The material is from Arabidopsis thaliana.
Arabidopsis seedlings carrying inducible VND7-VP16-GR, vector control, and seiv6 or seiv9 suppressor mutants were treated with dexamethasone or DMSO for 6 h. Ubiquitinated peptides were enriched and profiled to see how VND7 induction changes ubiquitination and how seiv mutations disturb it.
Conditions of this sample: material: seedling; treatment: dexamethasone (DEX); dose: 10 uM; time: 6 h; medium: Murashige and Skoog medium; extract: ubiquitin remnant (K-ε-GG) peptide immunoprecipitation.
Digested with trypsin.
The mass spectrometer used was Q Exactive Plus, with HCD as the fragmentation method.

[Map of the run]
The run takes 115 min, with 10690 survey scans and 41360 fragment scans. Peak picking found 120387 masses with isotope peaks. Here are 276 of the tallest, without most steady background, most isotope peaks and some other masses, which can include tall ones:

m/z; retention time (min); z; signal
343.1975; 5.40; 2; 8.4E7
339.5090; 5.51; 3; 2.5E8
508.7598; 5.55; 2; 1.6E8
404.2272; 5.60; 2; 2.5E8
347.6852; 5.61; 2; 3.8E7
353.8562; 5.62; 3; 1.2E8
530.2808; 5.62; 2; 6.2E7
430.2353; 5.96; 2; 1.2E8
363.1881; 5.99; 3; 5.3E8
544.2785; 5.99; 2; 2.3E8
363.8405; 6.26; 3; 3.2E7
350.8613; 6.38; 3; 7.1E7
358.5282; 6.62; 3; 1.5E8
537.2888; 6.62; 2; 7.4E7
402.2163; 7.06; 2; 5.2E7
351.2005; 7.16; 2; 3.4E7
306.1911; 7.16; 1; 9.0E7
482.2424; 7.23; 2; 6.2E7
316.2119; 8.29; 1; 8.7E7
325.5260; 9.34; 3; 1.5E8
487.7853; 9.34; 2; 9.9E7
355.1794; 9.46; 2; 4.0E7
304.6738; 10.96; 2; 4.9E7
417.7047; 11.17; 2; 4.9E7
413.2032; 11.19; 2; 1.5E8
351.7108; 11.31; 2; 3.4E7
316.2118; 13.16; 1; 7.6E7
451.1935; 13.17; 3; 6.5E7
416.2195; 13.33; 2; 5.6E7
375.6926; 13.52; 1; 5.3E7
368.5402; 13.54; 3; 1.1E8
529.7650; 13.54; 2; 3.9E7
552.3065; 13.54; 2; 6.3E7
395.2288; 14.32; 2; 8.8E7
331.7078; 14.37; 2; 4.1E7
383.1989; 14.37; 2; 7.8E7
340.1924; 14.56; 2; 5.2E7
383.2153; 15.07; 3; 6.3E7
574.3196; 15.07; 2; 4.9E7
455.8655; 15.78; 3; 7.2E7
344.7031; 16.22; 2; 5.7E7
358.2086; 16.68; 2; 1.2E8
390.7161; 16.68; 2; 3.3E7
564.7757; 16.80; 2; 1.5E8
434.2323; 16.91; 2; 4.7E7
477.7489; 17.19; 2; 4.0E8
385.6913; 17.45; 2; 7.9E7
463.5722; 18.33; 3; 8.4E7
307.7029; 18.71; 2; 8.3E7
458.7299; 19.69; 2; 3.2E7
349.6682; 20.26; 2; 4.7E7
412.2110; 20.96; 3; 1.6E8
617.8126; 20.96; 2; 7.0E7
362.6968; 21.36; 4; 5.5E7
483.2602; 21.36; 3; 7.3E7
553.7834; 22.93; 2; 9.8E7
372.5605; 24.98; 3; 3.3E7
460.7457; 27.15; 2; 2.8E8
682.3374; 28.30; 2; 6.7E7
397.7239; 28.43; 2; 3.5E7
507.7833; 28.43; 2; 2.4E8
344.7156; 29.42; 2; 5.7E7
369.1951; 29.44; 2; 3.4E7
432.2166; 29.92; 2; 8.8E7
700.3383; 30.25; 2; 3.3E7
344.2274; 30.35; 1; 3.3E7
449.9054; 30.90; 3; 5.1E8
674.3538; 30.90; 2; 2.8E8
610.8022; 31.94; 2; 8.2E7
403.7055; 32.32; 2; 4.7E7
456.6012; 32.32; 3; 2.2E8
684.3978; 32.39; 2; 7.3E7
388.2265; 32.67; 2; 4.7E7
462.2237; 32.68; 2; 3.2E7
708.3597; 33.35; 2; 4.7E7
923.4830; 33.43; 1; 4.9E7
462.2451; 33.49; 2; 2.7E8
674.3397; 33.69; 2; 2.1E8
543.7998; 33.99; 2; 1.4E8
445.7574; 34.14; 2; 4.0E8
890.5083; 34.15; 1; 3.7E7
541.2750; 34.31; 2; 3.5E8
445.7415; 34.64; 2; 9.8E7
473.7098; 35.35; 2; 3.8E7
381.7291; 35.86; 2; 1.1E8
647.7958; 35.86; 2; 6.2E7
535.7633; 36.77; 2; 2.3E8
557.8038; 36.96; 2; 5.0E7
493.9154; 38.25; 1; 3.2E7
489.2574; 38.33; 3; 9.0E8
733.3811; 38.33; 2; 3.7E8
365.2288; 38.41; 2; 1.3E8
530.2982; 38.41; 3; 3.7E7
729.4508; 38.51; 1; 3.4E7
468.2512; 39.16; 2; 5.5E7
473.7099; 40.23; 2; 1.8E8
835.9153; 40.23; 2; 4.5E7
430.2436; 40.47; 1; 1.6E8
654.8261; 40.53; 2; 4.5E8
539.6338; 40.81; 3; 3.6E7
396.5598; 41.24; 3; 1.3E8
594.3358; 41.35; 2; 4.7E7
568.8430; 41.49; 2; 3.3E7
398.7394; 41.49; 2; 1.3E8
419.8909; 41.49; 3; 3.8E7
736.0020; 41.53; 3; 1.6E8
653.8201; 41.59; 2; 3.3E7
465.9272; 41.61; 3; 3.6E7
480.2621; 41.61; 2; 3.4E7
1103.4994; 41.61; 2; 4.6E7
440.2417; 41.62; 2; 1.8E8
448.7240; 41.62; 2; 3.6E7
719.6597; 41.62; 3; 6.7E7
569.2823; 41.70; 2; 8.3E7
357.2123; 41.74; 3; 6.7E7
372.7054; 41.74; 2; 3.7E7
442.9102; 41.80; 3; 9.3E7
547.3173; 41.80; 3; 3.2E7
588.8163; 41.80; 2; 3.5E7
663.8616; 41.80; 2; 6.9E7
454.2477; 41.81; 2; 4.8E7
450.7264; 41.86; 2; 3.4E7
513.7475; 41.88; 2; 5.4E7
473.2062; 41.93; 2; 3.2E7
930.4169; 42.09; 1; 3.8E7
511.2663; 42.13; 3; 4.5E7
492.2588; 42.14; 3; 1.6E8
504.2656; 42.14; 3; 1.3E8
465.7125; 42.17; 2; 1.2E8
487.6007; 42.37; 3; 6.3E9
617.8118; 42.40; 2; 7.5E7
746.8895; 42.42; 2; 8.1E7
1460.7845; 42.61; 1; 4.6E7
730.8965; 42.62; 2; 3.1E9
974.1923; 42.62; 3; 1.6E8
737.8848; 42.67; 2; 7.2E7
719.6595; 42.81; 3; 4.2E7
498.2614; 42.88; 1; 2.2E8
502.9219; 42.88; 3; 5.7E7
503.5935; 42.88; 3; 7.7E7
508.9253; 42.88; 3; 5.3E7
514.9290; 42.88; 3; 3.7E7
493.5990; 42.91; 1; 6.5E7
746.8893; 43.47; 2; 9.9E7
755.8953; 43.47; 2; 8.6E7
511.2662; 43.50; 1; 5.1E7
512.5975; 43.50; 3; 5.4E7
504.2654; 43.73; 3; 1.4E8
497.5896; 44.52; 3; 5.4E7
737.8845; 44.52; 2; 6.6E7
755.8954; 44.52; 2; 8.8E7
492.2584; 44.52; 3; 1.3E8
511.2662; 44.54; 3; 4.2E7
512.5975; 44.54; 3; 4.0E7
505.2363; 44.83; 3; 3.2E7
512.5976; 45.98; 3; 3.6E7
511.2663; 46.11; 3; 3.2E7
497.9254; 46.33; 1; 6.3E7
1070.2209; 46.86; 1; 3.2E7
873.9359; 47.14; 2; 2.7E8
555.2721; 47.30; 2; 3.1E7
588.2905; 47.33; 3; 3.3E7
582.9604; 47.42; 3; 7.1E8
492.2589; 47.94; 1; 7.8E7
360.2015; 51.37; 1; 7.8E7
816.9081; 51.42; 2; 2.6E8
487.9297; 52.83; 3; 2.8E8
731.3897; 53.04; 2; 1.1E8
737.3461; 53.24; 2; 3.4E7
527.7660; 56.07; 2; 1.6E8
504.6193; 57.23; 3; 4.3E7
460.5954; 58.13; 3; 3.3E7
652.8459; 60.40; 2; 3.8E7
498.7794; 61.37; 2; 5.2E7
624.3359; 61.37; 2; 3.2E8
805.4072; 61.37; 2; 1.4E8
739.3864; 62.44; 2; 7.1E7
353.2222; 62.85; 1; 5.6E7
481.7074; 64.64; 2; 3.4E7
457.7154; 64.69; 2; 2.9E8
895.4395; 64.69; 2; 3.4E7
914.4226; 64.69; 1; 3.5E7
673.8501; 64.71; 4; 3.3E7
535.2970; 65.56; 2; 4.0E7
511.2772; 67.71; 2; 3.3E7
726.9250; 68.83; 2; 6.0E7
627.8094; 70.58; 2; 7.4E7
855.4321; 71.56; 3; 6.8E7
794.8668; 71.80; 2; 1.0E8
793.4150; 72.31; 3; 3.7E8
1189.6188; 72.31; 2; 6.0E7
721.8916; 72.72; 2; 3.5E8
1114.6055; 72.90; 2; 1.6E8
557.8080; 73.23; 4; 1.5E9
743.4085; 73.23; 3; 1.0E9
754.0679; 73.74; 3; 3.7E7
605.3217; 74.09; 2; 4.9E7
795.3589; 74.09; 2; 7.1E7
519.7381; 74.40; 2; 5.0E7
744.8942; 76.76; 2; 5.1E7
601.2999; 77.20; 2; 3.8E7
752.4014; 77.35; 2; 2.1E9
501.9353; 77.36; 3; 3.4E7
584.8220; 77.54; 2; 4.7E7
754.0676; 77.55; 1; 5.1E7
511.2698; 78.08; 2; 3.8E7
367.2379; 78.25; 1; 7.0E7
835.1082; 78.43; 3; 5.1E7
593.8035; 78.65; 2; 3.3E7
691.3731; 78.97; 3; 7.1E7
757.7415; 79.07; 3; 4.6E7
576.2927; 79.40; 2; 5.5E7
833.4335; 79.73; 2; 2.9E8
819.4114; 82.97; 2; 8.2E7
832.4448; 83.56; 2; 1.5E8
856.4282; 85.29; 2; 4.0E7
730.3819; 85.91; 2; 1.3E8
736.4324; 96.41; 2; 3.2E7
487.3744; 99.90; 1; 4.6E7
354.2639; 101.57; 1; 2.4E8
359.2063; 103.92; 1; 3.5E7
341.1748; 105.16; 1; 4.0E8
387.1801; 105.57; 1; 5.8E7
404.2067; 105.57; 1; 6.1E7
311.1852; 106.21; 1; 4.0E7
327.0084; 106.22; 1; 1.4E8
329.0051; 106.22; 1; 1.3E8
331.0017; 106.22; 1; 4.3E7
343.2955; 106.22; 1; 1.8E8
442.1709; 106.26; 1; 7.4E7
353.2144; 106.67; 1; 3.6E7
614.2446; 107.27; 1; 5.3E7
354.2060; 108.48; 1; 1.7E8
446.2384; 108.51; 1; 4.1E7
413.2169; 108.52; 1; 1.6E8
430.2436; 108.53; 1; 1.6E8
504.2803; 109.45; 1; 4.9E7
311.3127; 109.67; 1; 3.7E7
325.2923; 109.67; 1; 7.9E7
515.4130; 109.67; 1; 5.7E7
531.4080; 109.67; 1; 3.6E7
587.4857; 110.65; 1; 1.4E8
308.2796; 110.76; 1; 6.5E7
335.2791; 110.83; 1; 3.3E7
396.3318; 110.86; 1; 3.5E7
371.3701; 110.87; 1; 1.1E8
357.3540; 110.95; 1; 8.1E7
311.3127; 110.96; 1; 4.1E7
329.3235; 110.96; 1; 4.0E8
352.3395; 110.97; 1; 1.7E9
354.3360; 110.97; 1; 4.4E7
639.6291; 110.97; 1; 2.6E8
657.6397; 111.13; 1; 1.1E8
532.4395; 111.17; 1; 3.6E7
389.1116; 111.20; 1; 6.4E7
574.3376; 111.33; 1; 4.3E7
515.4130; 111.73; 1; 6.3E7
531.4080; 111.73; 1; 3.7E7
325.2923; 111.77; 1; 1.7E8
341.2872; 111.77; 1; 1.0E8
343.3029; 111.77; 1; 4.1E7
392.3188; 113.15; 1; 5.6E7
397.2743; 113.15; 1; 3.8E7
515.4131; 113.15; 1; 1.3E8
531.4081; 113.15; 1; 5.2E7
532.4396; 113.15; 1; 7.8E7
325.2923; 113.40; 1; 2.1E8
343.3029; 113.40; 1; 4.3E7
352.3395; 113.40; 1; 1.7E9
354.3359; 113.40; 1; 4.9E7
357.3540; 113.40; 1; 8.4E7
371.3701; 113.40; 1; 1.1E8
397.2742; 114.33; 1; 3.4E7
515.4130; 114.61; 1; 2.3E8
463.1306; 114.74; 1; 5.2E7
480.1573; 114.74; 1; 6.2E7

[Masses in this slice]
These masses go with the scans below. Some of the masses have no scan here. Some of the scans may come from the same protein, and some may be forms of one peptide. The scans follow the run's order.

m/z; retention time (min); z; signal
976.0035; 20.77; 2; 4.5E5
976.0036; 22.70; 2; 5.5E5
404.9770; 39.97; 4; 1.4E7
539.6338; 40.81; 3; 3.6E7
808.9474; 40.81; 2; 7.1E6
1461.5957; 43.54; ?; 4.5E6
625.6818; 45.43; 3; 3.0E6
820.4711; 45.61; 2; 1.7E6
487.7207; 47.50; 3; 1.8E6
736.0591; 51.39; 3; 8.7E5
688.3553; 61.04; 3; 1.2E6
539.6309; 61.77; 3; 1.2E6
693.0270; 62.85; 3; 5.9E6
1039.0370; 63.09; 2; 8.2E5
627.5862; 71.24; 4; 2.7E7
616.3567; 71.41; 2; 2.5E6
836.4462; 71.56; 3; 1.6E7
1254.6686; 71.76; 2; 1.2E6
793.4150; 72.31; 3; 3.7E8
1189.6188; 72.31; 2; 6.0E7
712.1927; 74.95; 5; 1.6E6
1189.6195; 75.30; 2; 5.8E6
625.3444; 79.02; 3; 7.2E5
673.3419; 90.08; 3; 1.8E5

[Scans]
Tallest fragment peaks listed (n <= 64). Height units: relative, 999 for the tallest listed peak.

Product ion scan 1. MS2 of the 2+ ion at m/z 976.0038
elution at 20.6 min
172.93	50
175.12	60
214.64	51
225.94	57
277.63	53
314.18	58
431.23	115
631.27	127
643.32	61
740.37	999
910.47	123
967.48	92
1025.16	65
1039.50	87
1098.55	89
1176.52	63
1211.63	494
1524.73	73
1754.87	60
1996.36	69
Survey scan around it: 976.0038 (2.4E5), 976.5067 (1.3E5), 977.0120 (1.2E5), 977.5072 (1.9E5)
What each peak is:
mz,ion
175.12,y1
431.23,y3
643.32,y5
740.37,y6
910.47,y8
1524.73,y12
314.18,b2
1098.55,b8
1211.63,b9
967.48,p-NH3(2+)
Top hit: AK(+114.04)IQDK(+114.04)EGIPPDQQR (toss-up)

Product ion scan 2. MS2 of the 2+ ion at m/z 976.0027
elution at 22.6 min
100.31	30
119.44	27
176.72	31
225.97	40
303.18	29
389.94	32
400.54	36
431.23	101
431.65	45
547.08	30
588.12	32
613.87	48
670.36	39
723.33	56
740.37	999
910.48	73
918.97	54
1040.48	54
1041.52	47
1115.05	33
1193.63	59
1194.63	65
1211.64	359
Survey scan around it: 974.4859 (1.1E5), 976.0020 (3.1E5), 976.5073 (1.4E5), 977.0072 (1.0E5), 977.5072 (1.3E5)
What each peak is: no assignments
Top hit: not identified

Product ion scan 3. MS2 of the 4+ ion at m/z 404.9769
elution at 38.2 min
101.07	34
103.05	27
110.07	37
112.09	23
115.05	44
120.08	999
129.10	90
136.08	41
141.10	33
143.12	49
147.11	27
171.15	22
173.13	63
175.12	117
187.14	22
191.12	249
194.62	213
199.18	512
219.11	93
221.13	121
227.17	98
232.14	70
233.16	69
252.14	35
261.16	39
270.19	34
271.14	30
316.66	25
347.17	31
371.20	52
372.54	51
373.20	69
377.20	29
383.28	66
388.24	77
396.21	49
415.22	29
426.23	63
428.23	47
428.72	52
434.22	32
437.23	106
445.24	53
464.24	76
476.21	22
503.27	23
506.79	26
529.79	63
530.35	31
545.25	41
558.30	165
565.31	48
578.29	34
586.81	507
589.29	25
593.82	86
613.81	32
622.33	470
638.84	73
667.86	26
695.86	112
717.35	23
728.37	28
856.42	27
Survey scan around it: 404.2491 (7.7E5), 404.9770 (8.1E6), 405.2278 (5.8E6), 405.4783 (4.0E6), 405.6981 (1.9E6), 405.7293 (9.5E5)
What each peak is: no assignments
Top hit: unknown

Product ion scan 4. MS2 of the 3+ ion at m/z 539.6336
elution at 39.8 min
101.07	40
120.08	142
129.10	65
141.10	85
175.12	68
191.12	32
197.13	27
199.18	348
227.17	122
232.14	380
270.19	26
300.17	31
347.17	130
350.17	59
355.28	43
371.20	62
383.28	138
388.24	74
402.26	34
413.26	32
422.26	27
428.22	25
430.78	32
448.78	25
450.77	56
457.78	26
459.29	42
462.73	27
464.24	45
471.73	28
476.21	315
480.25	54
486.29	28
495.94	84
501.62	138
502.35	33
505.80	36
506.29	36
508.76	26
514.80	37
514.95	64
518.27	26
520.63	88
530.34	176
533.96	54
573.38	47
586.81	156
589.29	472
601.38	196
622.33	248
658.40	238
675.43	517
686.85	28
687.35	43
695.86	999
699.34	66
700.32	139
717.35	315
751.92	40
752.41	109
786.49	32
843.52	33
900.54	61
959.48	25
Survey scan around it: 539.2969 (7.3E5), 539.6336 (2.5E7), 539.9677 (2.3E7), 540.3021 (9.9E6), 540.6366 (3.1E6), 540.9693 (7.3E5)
What each peak is:
mz,ion
175.12,y1
232.14,y2
347.17,y3
476.21,y4
589.29,y5
717.35,y6
480.25,y7(2+)
508.76,y8(2+)
270.19,b2
383.28,b3
530.34,b4
601.38,b5
658.40,b6
900.54,b7
450.77,b7(2+)
514.80,b8(2+)
699.34,y6-H2O
700.32,y6-NH3
350.17,y6-H2O(2+)
471.73,y7-NH3(2+)
505.80,b8-H2O(2+)
506.29,b8-NH3(2+)
355.28,a3
502.35,a4
573.38,a5
533.96,p-NH3(3+)
199.18,int(LI-CO)
227.17,int(LI)
300.17,int(GK(+114.04))
371.20,int(K(+114.04)Q)
428.22,int(GK(+114.04)Q)
518.27,int(FAGK(+114.04))
101.07,imm. Q
120.08,imm. F
Top hit: RLIFAGK(+114.04)QLEDGR (near certain)

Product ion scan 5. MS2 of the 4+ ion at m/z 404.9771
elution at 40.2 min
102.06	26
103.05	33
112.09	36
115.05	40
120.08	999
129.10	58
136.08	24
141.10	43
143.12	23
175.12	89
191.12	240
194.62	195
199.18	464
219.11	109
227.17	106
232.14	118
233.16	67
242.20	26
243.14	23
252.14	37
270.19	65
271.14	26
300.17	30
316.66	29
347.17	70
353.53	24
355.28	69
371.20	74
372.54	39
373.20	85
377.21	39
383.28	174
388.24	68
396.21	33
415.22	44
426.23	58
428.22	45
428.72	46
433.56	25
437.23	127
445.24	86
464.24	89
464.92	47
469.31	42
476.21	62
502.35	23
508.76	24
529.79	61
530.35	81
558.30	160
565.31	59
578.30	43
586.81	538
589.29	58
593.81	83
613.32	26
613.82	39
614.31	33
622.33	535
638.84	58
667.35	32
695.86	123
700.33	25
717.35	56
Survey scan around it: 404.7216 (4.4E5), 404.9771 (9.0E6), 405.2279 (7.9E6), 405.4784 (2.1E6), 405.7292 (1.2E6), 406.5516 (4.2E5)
Same neutral mass and time as scan 4, whose b3, b4, y2, y3, y4, y5, y6 and y8(2+) are here too. So this is probably the same peptide, though this scan can't settle it alone.
What each peak is: no assignments
Top hit: no reliable match

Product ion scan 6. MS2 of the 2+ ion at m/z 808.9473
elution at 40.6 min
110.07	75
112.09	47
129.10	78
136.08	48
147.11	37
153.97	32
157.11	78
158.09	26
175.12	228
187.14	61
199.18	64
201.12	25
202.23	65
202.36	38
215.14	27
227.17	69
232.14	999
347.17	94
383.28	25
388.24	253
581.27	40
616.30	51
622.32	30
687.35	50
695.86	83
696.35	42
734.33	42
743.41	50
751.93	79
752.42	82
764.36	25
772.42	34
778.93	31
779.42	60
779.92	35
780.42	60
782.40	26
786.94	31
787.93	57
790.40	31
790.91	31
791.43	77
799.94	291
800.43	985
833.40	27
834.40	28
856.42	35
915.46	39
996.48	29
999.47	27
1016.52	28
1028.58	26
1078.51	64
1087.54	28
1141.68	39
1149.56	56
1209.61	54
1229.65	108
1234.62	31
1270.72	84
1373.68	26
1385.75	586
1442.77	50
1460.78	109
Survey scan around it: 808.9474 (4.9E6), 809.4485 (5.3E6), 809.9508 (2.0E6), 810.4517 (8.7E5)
The same neutral mass as scan 4, at another charge. Shared peaks include scan 4's b3, y1, y2 and y3.
What each peak is:
mz,ion
175.12,y1
232.14,y2
347.17,y3
1016.52,y8
1087.54,y9
1234.62,y10
1460.78,y12
383.28,b3
1141.68,b9
1270.72,b10
1385.75,b11
1442.77,b12
157.11,y1-H2O
158.09,y1-NH3
999.47,y8-NH3
799.94,p-H2O(2+)
800.43,p-NH3(2+)
199.18,int(LI-CO)
227.17,int(LI)
112.09,imm. R-NH3
Top hit: RLIFAGK(+114.04)QLEDGR (near certain)

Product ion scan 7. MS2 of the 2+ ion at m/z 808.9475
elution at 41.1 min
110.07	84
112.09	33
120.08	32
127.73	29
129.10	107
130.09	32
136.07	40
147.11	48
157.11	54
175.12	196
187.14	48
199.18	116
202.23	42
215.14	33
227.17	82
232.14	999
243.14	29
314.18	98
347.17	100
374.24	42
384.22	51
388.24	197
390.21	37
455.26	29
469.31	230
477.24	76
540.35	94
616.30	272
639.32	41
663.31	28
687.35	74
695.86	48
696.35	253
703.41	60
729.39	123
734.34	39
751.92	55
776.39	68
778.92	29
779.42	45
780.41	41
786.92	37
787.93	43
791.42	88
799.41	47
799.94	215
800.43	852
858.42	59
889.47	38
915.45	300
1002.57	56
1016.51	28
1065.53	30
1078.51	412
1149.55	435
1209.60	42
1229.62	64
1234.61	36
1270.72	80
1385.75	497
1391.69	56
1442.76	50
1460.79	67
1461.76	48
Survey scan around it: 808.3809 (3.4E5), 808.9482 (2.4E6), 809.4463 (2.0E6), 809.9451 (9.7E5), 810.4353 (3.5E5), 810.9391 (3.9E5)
The same precursor as scan 6. The peaks in common include that scan's b11, b12, y1, y2, y3, y8, y10 and y12.
What each peak is:
mz,ion
175.12,y1
232.14,y2
347.17,y3
1016.51,y8
1234.61,y10
1460.79,y12
1270.72,b10
1385.75,b11
1442.76,b12
157.11,y1-H2O
799.94,p-H2O(2+)
800.43,p-NH3(2+)
199.18,int(LI-CO)
227.17,int(LI)
374.24,int(LIF)
112.09,imm. R-NH3
120.08,imm. F
Top hit: RLIFAGK(+114.04)QLEDGR (near certain)

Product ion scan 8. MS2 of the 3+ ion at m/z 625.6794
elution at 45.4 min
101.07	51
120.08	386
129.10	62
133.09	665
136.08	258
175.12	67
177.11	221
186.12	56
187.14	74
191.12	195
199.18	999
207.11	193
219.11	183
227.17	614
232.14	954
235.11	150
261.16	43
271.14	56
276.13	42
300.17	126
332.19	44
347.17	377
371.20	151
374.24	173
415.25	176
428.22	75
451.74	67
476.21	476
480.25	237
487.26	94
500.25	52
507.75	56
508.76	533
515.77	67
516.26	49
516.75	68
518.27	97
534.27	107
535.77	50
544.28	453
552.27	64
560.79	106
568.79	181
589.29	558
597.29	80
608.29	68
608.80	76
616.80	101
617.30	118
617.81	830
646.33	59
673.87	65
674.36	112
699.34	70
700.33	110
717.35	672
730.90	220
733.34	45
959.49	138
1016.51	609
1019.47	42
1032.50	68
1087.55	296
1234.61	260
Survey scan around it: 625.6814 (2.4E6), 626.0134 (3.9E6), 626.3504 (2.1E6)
What each peak is:
mz,ion
175.12,y1
232.14,y2
347.17,y3
476.21,y4
589.29,y5
717.35,y6
959.49,y7
480.25,y7(2+)
1016.51,y8
508.76,y8(2+)
1087.55,y9
544.28,y9(2+)
1234.61,y10
617.81,y10(2+)
730.90,y12(2+)
699.34,y6-H2O
700.33,y6-NH3
535.77,y9-NH3(2+)
608.80,y10-H2O(2+)
101.07,a1
191.12,int(FA-CO)
199.18,int(LI-CO)
219.11,int(FA)
227.17,int(LI)
261.16,int(IF)
276.13,int(FAG)
300.17,int(GK(+114.04))
332.19,int(IFA)
371.20,int(K(+114.04)Q)
374.24,int(LIF)
428.22,int(GK(+114.04)Q)
518.27,int(FAGK(+114.04))
120.08,imm. F
Top hit: QQRLIFAGK(+114.04)QLEDGR as its M+2 isotope (very likely)

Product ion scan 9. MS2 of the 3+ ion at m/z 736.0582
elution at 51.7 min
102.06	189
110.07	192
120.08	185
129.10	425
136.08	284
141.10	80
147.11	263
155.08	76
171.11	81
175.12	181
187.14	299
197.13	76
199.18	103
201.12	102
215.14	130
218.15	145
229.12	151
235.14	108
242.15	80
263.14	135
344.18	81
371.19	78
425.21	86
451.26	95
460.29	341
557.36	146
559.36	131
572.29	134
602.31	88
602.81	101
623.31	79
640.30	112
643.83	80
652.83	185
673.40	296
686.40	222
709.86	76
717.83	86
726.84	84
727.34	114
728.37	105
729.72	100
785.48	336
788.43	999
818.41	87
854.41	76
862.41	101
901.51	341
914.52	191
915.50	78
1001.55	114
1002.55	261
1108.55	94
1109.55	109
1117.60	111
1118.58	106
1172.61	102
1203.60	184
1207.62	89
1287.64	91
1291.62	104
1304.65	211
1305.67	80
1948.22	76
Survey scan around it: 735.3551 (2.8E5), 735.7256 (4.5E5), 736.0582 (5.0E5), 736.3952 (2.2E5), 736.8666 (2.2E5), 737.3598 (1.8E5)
What each peak is:
mz,ion
147.11,y1
218.15,y2
460.29,y3
559.36,y4
673.40,y5
788.43,y6
901.51,y7
451.26,y7(2+)
1002.55,y8
1117.60,y9
602.81,y10(2+)
1291.62,y11
557.36,b5
686.40,b6
785.48,b7
914.52,b8
1001.55,b9
1203.60,b11
602.31,b11(2+)
1304.65,b12
652.83,b12(2+)
129.10,y1-H2O
201.12,y2-NH3
1287.64,b12-NH3
643.83,b12-H2O(2+)
729.72,p-H2O(3+)
187.14,int(TI-CO)
197.13,int(TI-H2O)
215.14,int(TI)
229.12,int(EV)
344.18,int(TLE)
102.06,imm. E
Top hit: KTITLEVESSDTIDNVK(+114.04)AK as its M+1 isotope (near certain)

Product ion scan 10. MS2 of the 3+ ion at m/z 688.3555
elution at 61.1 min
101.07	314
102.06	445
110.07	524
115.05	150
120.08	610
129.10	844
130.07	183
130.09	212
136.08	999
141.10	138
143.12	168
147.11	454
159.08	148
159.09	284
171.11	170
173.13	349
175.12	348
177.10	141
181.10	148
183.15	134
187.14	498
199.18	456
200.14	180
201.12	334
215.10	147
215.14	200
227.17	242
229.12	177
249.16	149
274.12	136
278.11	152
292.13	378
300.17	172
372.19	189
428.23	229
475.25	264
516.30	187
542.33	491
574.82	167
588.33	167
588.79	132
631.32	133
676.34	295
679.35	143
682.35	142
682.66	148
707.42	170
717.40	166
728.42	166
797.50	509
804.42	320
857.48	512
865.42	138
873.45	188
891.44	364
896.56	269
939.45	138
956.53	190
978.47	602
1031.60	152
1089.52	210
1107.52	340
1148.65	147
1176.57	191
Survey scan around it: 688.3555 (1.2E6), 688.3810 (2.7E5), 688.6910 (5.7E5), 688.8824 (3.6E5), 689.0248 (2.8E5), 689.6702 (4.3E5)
What each peak is:
mz,ion
147.11,y1
475.25,y4
588.33,y5
804.42,y7
891.44,y8
978.47,y9
1107.52,y10
300.17,b2
728.42,b6
857.48,b7
956.53,b8
129.10,y1-H2O
130.09,y1-NH3
1089.52,y10-H2O
873.45,y16-H2O(2+)
682.35,p-H2O(3+)
102.06,imm. E
Top hit: GK(+114.04)TITLEVESSDTIDNVK (near certain)

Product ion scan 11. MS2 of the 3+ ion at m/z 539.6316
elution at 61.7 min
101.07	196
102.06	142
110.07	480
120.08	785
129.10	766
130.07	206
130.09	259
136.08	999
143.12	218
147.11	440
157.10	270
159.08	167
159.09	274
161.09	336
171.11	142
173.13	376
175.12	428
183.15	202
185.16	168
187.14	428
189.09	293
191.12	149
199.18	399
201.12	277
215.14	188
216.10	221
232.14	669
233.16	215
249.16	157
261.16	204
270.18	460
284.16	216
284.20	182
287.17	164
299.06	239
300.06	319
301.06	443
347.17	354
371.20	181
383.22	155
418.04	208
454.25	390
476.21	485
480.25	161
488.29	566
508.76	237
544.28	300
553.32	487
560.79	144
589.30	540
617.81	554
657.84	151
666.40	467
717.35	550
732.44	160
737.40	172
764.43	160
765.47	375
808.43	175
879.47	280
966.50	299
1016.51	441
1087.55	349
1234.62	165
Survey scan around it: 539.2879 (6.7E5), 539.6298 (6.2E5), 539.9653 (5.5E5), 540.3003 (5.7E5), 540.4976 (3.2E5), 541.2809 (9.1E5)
Same precursor as scan 4, but 22 min later. The peaks in common include scan 4's y1, y2, y3, y4, y5, y6, y7(2+) and y8(2+).
What each peak is:
mz,ion
175.12,y1
232.14,y2
347.17,y3
476.21,y4
589.30,y5
717.35,y6
480.25,y7(2+)
1016.51,y8
508.76,y8(2+)
1087.55,y9
544.28,y9(2+)
1234.62,y10
617.81,y10(2+)
371.20,int(AGK(+114.04))
101.07,imm. Q
102.06,imm. E
120.08,imm. F
Top hit: RLIFAGK(+114.04)QLEDGR (near certain)

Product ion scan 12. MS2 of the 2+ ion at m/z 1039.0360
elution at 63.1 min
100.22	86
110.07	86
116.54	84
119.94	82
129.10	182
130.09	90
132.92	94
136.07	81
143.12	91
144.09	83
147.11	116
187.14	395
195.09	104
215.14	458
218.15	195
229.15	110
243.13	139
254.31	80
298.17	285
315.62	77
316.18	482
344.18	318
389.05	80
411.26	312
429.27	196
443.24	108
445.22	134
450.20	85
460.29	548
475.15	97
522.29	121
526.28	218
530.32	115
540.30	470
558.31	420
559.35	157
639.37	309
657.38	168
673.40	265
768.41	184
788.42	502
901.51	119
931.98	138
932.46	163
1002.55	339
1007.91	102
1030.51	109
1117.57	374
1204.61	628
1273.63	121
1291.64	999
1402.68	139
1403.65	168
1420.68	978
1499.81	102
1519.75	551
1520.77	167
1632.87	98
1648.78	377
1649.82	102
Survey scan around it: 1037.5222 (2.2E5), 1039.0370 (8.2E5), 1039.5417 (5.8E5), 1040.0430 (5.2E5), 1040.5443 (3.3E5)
What each peak is:
mz,ion
147.11,y1
218.15,y2
460.29,y3
559.35,y4
673.40,y5
788.42,y6
901.51,y7
1002.55,y8
1117.57,y9
1204.61,y10
1291.64,y11
1420.68,y12
1519.75,y13
1648.78,y14
931.98,y16(2+)
215.14,b2
316.18,b3
429.27,b4
558.31,b5
657.38,b6
129.10,y1-H2O
130.09,y1-NH3
1273.63,y11-H2O
1402.68,y12-H2O
1403.65,y12-NH3
298.17,b3-H2O
411.26,b4-H2O
540.30,b5-H2O
639.37,b6-H2O
768.41,b7-H2O
187.14,a2
530.32,a5
1030.51,p-NH3(2+)
243.13,int(LE)
344.18,int(TLE)
Top hit: TITLEVESSDTIDNVK(+114.04)AK (near certain)

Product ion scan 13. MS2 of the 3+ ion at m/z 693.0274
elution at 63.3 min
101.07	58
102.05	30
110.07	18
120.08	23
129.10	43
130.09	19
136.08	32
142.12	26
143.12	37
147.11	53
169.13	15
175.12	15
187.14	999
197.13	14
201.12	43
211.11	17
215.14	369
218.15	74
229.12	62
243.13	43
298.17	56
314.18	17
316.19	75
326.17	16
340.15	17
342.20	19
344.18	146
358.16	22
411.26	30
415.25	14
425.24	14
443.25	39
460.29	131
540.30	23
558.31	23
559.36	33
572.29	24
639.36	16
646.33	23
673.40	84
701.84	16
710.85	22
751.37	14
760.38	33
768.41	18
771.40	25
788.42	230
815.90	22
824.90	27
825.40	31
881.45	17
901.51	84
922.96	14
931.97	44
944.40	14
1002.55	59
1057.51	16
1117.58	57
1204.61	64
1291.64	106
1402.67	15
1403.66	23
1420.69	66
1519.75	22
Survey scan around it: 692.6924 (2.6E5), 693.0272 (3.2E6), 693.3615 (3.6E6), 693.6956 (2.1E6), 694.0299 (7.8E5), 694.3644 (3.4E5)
The same neutral mass as scan 12, in a different charge state and at about the same time. Shared peaks include that scan's y7, y8, y9, y10, y11, y12, y13 and y16(2+).
What each peak is:
mz,ion
147.11,y1
218.15,y2
460.29,y3
673.40,y5
788.42,y6
901.51,y7
1002.55,y8
1117.58,y9
1204.61,y10
1291.64,y11
646.33,y11(2+)
1420.69,y12
710.85,y12(2+)
1519.75,y13
760.38,y13(2+)
824.90,y14(2+)
881.45,y15(2+)
931.97,y16(2+)
215.14,b2
316.19,b3
558.31,b5
129.10,y1-H2O
130.09,y1-NH3
201.12,y2-NH3
771.40,y6-NH3
1402.67,y12-H2O
1403.66,y12-NH3
701.84,y12-H2O(2+)
751.37,y13-H2O(2+)
815.90,y14-H2O(2+)
922.96,y16-H2O(2+)
197.13,b2-H2O
298.17,b3-H2O
411.26,b4-H2O
540.30,b5-H2O
639.36,b6-H2O
768.41,b7-H2O
1057.51,b10-H2O
187.14,a2
211.11,int(EV-H2O)
229.12,int(EV)
243.13,int(LE)
314.18,int(K(+114.04)A)
326.17,int(TLE-H2O)
340.15,int(EVE-H2O)
342.20,int(LEV)
344.18,int(TLE)
358.16,int(EVE)
443.25,int(TLEV)
102.05,imm. E
825.40,y14(2+) isotope
Top hit: TITLEVESSDTIDNVK(+114.04)AK (near certain)

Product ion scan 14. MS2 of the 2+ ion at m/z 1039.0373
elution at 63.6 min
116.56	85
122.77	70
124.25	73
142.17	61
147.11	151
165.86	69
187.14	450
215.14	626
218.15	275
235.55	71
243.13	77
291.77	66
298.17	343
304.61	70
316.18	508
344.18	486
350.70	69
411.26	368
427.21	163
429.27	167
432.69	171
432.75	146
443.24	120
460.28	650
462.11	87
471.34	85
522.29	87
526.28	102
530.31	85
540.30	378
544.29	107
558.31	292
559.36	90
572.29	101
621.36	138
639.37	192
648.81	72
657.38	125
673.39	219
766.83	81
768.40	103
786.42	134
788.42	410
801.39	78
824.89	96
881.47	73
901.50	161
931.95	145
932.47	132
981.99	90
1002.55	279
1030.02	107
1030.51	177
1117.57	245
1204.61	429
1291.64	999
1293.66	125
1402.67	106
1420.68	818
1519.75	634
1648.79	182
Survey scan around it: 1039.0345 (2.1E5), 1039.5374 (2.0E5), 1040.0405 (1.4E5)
Same neutral mass as scan 13, in a different charge state and at about the same time. Shared peaks include that scan's y7, y8, y9, y10, y11, y12, y13 and y14(2+).
What each peak is:
mz,ion
147.11,y1
218.15,y2
460.28,y3
559.36,y4
673.39,y5
788.42,y6
901.50,y7
1002.55,y8
1117.57,y9
1204.61,y10
1291.64,y11
1420.68,y12
1519.75,y13
1648.79,y14
824.89,y14(2+)
215.14,b2
316.18,b3
429.27,b4
558.31,b5
657.38,b6
786.42,b7
1402.67,y12-H2O
298.17,b3-H2O
411.26,b4-H2O
540.30,b5-H2O
639.37,b6-H2O
768.40,b7-H2O
187.14,a2
530.31,a5
1030.02,p-H2O(2+)
1030.51,p-NH3(2+)
243.13,int(LE)
344.18,int(TLE)
Top hit: TITLEVESSDTIDNVK(+114.04)AK (near certain)

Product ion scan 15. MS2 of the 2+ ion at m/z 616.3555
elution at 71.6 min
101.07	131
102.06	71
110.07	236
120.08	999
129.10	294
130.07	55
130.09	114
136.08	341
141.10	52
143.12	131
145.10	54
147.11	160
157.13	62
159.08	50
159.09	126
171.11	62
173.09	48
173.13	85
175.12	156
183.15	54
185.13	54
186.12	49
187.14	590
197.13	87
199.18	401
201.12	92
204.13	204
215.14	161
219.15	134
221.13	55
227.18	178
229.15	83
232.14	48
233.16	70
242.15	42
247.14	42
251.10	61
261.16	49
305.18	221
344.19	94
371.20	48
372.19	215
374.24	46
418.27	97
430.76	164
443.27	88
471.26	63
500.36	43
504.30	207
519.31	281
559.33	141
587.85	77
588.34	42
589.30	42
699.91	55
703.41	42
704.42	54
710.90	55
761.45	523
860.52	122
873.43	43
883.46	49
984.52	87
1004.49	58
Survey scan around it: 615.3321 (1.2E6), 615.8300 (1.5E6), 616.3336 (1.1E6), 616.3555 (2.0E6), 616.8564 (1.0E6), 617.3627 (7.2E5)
What each peak is:
mz,ion
147.11,y1
204.13,y2
305.18,y3
418.27,y4
519.31,y5
761.45,y6
860.52,y7
430.76,y7(2+)
504.30,y8(2+)
372.19,b3
471.26,b4
129.10,y1-H2O
130.09,y1-NH3
186.12,y2-H2O
197.13,a2
344.19,a3
443.27,a4
159.08,int(TG)
187.14,int(TL-CO)
215.14,int(TL)
219.15,int(FV-CO)
233.16,int(IF-CO)
247.14,int(FV)
261.16,int(IF)
101.07,imm. Q
120.08,imm. F
Top hit: (-17.03)-QIFVK(+114.04)TLTGK (near certain)

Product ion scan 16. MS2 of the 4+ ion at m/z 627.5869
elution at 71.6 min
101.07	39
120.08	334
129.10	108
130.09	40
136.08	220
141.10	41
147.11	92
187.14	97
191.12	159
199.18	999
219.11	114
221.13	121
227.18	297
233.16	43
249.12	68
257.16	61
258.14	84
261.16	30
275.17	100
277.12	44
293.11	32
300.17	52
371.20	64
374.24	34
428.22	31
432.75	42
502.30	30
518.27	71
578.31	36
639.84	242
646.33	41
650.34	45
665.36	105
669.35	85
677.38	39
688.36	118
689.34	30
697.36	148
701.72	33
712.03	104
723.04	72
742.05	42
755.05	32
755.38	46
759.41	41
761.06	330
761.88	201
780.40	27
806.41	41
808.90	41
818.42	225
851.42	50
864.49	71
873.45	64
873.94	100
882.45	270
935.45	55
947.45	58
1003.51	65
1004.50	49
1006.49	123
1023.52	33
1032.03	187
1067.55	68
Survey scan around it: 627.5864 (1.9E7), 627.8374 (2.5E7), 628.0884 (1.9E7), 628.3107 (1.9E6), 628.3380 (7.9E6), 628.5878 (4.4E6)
What each peak is:
mz,ion
147.11,y1
275.17,y2
665.36,y5
851.42,y7
639.84,y11(2+)
697.36,y12(2+)
761.88,y13(2+)
818.42,y14(2+)
882.45,y15(2+)
1032.03,y17(2+)
688.36,y17(3+)
1067.55,y18(2+)
712.03,y18(3+)
761.06,y19(3+)
227.18,b2
374.24,b3
502.30,b5
669.35,b17(3+)
129.10,y1-H2O
130.09,y1-NH3
257.16,y2-H2O
258.14,y2-NH3
873.45,y15-H2O(2+)
873.94,y15-NH3(2+)
1023.52,y17-NH3(2+)
199.18,a2
191.12,int(FA-CO)
219.11,int(FA)
233.16,int(IF-CO)
261.16,int(IF)
300.17,int(GK(+114.04))
371.20,int(K(+114.04)Q)
428.22,int(GK(+114.04)Q)
518.27,int(FAGK(+114.04))
101.07,imm. Q
120.08,imm. F
136.08,imm. Y
Top hit: LIFAGK(+114.04)QLEDGRTLADYNIQK (near certain)

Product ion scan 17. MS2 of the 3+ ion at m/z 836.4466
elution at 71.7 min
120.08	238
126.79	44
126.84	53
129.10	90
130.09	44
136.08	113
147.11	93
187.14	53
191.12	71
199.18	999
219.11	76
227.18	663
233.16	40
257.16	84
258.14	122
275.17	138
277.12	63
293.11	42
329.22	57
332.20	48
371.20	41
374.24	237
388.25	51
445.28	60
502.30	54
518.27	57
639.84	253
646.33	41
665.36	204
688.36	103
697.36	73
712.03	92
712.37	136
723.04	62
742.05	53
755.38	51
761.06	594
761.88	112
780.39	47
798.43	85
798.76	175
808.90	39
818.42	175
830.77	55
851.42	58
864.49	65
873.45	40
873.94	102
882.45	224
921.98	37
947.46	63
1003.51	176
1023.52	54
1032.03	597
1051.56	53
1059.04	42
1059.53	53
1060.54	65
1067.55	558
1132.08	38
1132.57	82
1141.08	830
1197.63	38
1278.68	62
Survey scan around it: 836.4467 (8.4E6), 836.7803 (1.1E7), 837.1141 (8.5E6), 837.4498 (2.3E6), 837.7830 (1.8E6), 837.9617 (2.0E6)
Same neutral mass as scan 16, at another charge and at about the same time. Recurring here: scan 16's y12(2+), y13(2+), y14(2+), y15(2+), y17(2+), y18(2+), y18(3+) and y19(3+).
What each peak is:
mz,ion
147.11,y1
275.17,y2
388.25,y3
665.36,y5
780.39,y6
851.42,y7
1278.68,y11
639.84,y11(2+)
697.36,y12(2+)
761.88,y13(2+)
818.42,y14(2+)
882.45,y15(2+)
1032.03,y17(2+)
1067.55,y18(2+)
712.03,y18(3+)
1141.08,y19(2+)
761.06,y19(3+)
1197.63,y20(2+)
227.18,b2
374.24,b3
445.28,b4
502.30,b5
921.98,b16(2+)
1003.51,b17(2+)
1060.54,b18(2+)
129.10,y1-H2O
130.09,y1-NH3
257.16,y2-H2O
258.14,y2-NH3
688.36,y12-H2O(2+)
873.45,y15-H2O(2+)
873.94,y15-NH3(2+)
1023.52,y17-NH3(2+)
1132.08,y19-H2O(2+)
1132.57,y19-NH3(2+)
199.18,a2
830.77,p-NH3(3+)
191.12,int(FA-CO)
219.11,int(FA)
332.20,int(IFA)
371.20,int(K(+114.04)Q)
518.27,int(FAGK(+114.04))
120.08,imm. F
136.08,imm. Y
712.37,y18(3+) isotope
Top hit: LIFAGK(+114.04)QLEDGRTLADYNIQK (near certain)

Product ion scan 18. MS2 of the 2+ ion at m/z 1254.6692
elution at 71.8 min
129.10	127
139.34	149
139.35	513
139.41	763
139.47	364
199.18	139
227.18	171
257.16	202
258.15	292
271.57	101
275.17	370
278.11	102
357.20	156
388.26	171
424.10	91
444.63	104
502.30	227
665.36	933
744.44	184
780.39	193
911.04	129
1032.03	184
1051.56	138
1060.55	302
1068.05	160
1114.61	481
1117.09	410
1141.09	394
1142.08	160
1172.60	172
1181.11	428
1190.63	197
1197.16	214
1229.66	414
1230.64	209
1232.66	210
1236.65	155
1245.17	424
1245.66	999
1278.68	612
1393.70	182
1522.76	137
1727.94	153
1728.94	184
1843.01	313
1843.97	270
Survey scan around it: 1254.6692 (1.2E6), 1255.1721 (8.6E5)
What each peak is:
mz,ion
275.17,y2
388.26,y3
665.36,y5
780.39,y6
1278.68,y11
1393.70,y12
1522.76,y13
1032.03,y17(2+)
1141.09,y19(2+)
227.18,b2
502.30,b5
744.44,b6
1114.61,b9
1229.66,b10
1727.94,b15
1060.55,b18(2+)
1117.09,b19(2+)
1181.11,b20(2+)
129.10,y1-H2O
257.16,y2-H2O
258.15,y2-NH3
1172.60,b20-NH3(2+)
199.18,a2
1245.17,p-H2O(2+)
1245.66,p-NH3(2+)
1728.94,b15 isotope
Top hit: LIFAGK(+114.04)QLEDGRTLADYNIQK as its M+1 isotope (near certain)

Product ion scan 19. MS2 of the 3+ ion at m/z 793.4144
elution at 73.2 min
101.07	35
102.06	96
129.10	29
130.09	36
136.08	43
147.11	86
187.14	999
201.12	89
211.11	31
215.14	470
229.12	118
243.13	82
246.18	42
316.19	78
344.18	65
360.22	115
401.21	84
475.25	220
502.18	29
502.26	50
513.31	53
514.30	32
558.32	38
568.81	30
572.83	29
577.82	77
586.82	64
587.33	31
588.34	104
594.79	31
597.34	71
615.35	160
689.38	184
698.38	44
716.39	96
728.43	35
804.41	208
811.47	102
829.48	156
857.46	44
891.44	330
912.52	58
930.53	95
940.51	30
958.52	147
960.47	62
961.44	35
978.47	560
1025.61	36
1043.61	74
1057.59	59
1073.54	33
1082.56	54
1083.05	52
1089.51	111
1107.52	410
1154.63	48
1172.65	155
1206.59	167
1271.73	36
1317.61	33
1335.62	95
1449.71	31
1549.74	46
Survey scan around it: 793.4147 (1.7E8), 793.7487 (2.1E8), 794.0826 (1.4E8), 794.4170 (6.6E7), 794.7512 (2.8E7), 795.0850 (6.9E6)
Against scan 10, the neutral mass is about 315.18 Da heavier. The peaks in common include that scan's y1, y4, y5, y7, y8, y9 and y10. Moved by the same mass: that scan's b2 to 615.35 (b5 here), b6 to 1043.61 (b9 here), b7 to 1172.65 (b10 here), b8 to 1271.73 (b11 here).
What each peak is:
mz,ion
147.11,y1
246.18,y2
360.22,y3
475.25,y4
588.34,y5
689.38,y6
804.41,y7
891.44,y8
978.47,y9
1107.52,y10
1206.59,y11
1335.62,y12
1082.56,y19(2+)
215.14,b2
316.19,b3
615.35,b5
716.39,b6
829.48,b7
930.53,b8
1043.61,b9
1172.65,b10
586.82,b10(2+)
1271.73,b11
129.10,y1-H2O
130.09,y1-NH3
960.47,y9-H2O
961.44,y9-NH3
1089.51,y10-H2O
594.79,y11-H2O(2+)
1317.61,y12-H2O
1073.54,y19-H2O(2+)
597.34,b5-H2O
698.38,b6-H2O
811.47,b7-H2O
912.52,b8-H2O
1025.61,b9-H2O
513.31,b9-H2O(2+)
577.82,b10-H2O(2+)
187.14,a2
201.12,int(EV-CO)
211.11,int(EV-H2O)
229.12,int(EV)
243.13,int(LE)
344.18,int(TLE)
401.21,int(TGK(+114.04))
502.26,int(TGK(+114.04)T)
514.30,int(LTGK(+114.04))
558.32,int(K(+114.04)TIT)
102.06,imm. E
Top hit: TLTGK(+114.04)TITLEVESSDTIDNVK (near certain)

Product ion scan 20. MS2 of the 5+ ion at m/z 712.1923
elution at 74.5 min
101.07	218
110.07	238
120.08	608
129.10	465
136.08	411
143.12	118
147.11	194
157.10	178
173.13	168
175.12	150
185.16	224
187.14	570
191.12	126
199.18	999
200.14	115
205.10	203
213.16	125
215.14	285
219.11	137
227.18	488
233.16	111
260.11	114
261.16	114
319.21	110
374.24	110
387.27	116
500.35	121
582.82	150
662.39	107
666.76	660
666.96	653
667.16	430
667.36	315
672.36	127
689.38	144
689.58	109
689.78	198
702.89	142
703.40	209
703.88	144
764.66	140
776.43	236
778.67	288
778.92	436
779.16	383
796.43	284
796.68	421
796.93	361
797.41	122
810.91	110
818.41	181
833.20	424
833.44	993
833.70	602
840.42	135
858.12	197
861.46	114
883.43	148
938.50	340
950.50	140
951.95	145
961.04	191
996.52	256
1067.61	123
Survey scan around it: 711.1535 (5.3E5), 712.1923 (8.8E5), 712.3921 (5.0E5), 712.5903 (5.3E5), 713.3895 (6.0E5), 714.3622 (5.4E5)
What each peak is:
mz,ion
175.12,y1
387.27,y3
500.35,y4
319.21,y5(2+)
1067.61,y9
662.39,y11(2+)
858.12,y22(3+)
938.50,y24(3+)
666.96,y28(5+)
227.18,b2
374.24,b3
199.18,a2
101.07,imm. Q
110.07,imm. H
120.08,imm. F
136.08,imm. Y
667.16,y28(5+) isotope
667.36,y28(5+) 2nd isotope
Top hit: LIFAGK(+114.04)QLEDGRTLADYDIQKESTLHLVLR (very likely)

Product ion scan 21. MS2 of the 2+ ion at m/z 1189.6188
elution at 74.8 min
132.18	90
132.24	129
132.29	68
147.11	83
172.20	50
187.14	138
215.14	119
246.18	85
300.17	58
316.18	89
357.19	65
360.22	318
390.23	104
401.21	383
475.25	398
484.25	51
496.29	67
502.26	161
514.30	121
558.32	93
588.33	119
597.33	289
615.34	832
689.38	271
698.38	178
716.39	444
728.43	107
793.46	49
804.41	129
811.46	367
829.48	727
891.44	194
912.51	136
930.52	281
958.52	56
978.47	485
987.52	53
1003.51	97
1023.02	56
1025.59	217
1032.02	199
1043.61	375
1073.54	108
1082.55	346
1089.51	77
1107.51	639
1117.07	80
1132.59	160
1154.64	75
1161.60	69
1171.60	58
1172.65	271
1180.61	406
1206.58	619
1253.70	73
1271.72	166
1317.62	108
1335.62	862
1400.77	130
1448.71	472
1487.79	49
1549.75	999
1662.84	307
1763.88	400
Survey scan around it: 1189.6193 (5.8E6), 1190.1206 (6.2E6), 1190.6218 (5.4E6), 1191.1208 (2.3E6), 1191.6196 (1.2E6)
The same neutral mass as scan 19, at another charge, but 2 min later. The peaks in common include scan 19's y6, y7, y8, y9, y10, y11, y12 and y19(2+).
What each peak is:
mz,ion
147.11,y1
246.18,y2
360.22,y3
475.25,y4
588.33,y5
689.38,y6
804.41,y7
891.44,y8
978.47,y9
1107.51,y10
1206.58,y11
1335.62,y12
1448.71,y13
1549.75,y14
1662.84,y15
1763.88,y16
1003.51,y17(2+)
1032.02,y18(2+)
1082.55,y19(2+)
215.14,b2
316.18,b3
615.34,b5
716.39,b6
829.48,b7
930.52,b8
1043.61,b9
1172.65,b10
1271.72,b11
1400.77,b12
1487.79,b13
1089.51,y10-H2O
1317.62,y12-H2O
1023.02,y18-H2O(2+)
1073.54,y19-H2O(2+)
597.33,b5-H2O
698.38,b6-H2O
811.46,b7-H2O
912.51,b8-H2O
1025.59,b9-H2O
1154.64,b10-H2O
1253.70,b11-H2O
187.14,a2
1180.61,p-H2O(2+)
300.17,int(GK(+114.04))
401.21,int(TGK(+114.04))
502.26,int(TGK(+114.04)T)
514.30,int(LTGK(+114.04))
558.32,int(K(+114.04)TIT)
Top hit: TLTGK(+114.04)TITLEVESSDTIDNVK (near certain)

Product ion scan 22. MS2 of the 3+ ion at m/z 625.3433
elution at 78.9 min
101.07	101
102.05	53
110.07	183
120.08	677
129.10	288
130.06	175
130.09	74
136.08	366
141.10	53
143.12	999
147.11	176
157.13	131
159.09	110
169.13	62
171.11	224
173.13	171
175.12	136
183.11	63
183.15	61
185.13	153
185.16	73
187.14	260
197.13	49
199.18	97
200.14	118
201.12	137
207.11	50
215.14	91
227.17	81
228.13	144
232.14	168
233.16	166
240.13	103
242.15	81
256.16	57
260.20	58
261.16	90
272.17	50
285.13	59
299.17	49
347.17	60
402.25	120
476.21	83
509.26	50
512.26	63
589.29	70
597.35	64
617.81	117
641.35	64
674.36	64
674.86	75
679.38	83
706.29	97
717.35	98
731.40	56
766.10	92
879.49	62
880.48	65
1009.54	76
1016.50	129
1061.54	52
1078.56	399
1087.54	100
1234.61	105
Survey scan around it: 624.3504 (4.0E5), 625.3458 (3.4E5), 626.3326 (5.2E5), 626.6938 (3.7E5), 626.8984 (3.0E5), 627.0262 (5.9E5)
What each peak is:
mz,ion
175.12,y1
232.14,y2
347.17,y3
476.21,y4
589.29,y5
717.35,y6
1016.50,y8
1087.54,y9
1234.61,y10
617.81,y10(2+)
674.36,y11(2+)
207.11,b3(2+)
101.07,a1
102.05,imm. E
120.08,imm. F
674.86,y11(2+) isotope
Top hit: QQRLIFAGK(+114.04)QLEDGR as its M+1 isotope (near certain)

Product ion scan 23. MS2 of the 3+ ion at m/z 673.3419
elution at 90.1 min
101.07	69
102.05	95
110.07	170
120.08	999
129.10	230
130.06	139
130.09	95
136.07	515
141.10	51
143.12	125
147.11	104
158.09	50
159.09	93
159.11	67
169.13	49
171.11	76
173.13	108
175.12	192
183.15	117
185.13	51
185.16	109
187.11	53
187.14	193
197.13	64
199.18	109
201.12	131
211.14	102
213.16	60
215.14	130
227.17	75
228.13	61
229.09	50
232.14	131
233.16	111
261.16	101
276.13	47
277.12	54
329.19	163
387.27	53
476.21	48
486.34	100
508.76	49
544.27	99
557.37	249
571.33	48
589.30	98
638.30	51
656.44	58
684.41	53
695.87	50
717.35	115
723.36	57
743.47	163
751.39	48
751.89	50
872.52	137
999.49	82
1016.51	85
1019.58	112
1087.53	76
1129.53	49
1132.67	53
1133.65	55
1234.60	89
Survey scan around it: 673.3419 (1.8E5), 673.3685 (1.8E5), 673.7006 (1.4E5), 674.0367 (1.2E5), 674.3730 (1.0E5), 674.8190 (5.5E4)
What each peak is:
mz,ion
175.12,y1
232.14,y2
476.21,y4
589.30,y5
717.35,y6
1016.51,y8
508.76,y8(2+)
1087.53,y9
544.27,y9(2+)
1234.60,y10
158.09,y1-NH3
999.49,y8-NH3
276.13,int(FAG)
101.07,imm. Q
102.05,imm. E
120.08,imm. F
159.09,imm. W
Top hit: DQQWLIFAGK(+114.04)QLEDGR (near certain)

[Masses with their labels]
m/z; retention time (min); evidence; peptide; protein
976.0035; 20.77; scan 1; AK(+114.04)IQDK(+114.04)EGIPPDQQR (only a guess); RUB2 (or a close relative), if the peptide is right
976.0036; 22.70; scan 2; unassigned; -
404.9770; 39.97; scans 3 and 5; unassigned; -
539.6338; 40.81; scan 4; RLIFAGK(+114.04)QLEDGR; RUB2 (or a close relative)
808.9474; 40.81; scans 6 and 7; RLIFAGK(+114.04)QLEDGR; RUB2 (or a close relative)
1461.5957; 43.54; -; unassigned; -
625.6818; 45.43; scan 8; QQRLIFAGK(+114.04)QLEDGR as its M+2 isotope; RUB2 (or a close relative)
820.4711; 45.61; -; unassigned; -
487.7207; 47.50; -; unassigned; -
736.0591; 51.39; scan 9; KTITLEVESSDTIDNVK(+114.04)AK as its M+1 isotope; RUB2 (or a close relative)
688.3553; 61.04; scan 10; GK(+114.04)TITLEVESSDTIDNVK; RUB2 (or a close relative)
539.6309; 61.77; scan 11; RLIFAGK(+114.04)QLEDGR; RUB2 (or a close relative)
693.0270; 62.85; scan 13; TITLEVESSDTIDNVK(+114.04)AK; RUB2 (or a close relative)
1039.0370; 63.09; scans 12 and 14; TITLEVESSDTIDNVK(+114.04)AK; RUB2 (or a close relative)
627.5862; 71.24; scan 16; LIFAGK(+114.04)QLEDGRTLADYNIQK; RUB2 (or a close relative)
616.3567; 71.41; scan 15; (-17.03)-QIFVK(+114.04)TLTGK; RUB2 (or a close relative)
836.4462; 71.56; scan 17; LIFAGK(+114.04)QLEDGRTLADYNIQK; RUB2 (or a close relative)
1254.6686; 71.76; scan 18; LIFAGK(+114.04)QLEDGRTLADYNIQK as its M+1 isotope; RUB2 (or a close relative)
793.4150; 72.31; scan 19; TLTGK(+114.04)TITLEVESSDTIDNVK; RUB2 (or a close relative)
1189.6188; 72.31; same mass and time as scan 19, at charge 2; TLTGK(+114.04)TITLEVESSDTIDNVK; RUB2 (or a close relative)
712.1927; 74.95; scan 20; LIFAGK(+114.04)QLEDGRTLADYDIQKESTLHLVLR; RUB2 (or a close relative)
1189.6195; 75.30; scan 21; TLTGK(+114.04)TITLEVESSDTIDNVK; RUB2 (or a close relative)
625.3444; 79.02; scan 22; QQRLIFAGK(+114.04)QLEDGR as its M+1 isotope; RUB2 (or a close relative)
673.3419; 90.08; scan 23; DQQWLIFAGK(+114.04)QLEDGR; a variant or close relative of RUB2

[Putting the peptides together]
- Scans 4, 6, 7, 8, 9, 10, 11, 12, 13, 14, 15, 16, 17, 18, 19, 20, 21, 22 and 23: 10 peptides of Ubiquitin-NEDD8-like protein RUB2 (RUB2, Q8RUC6) or of its close relatives. Scan 1 may belong here too.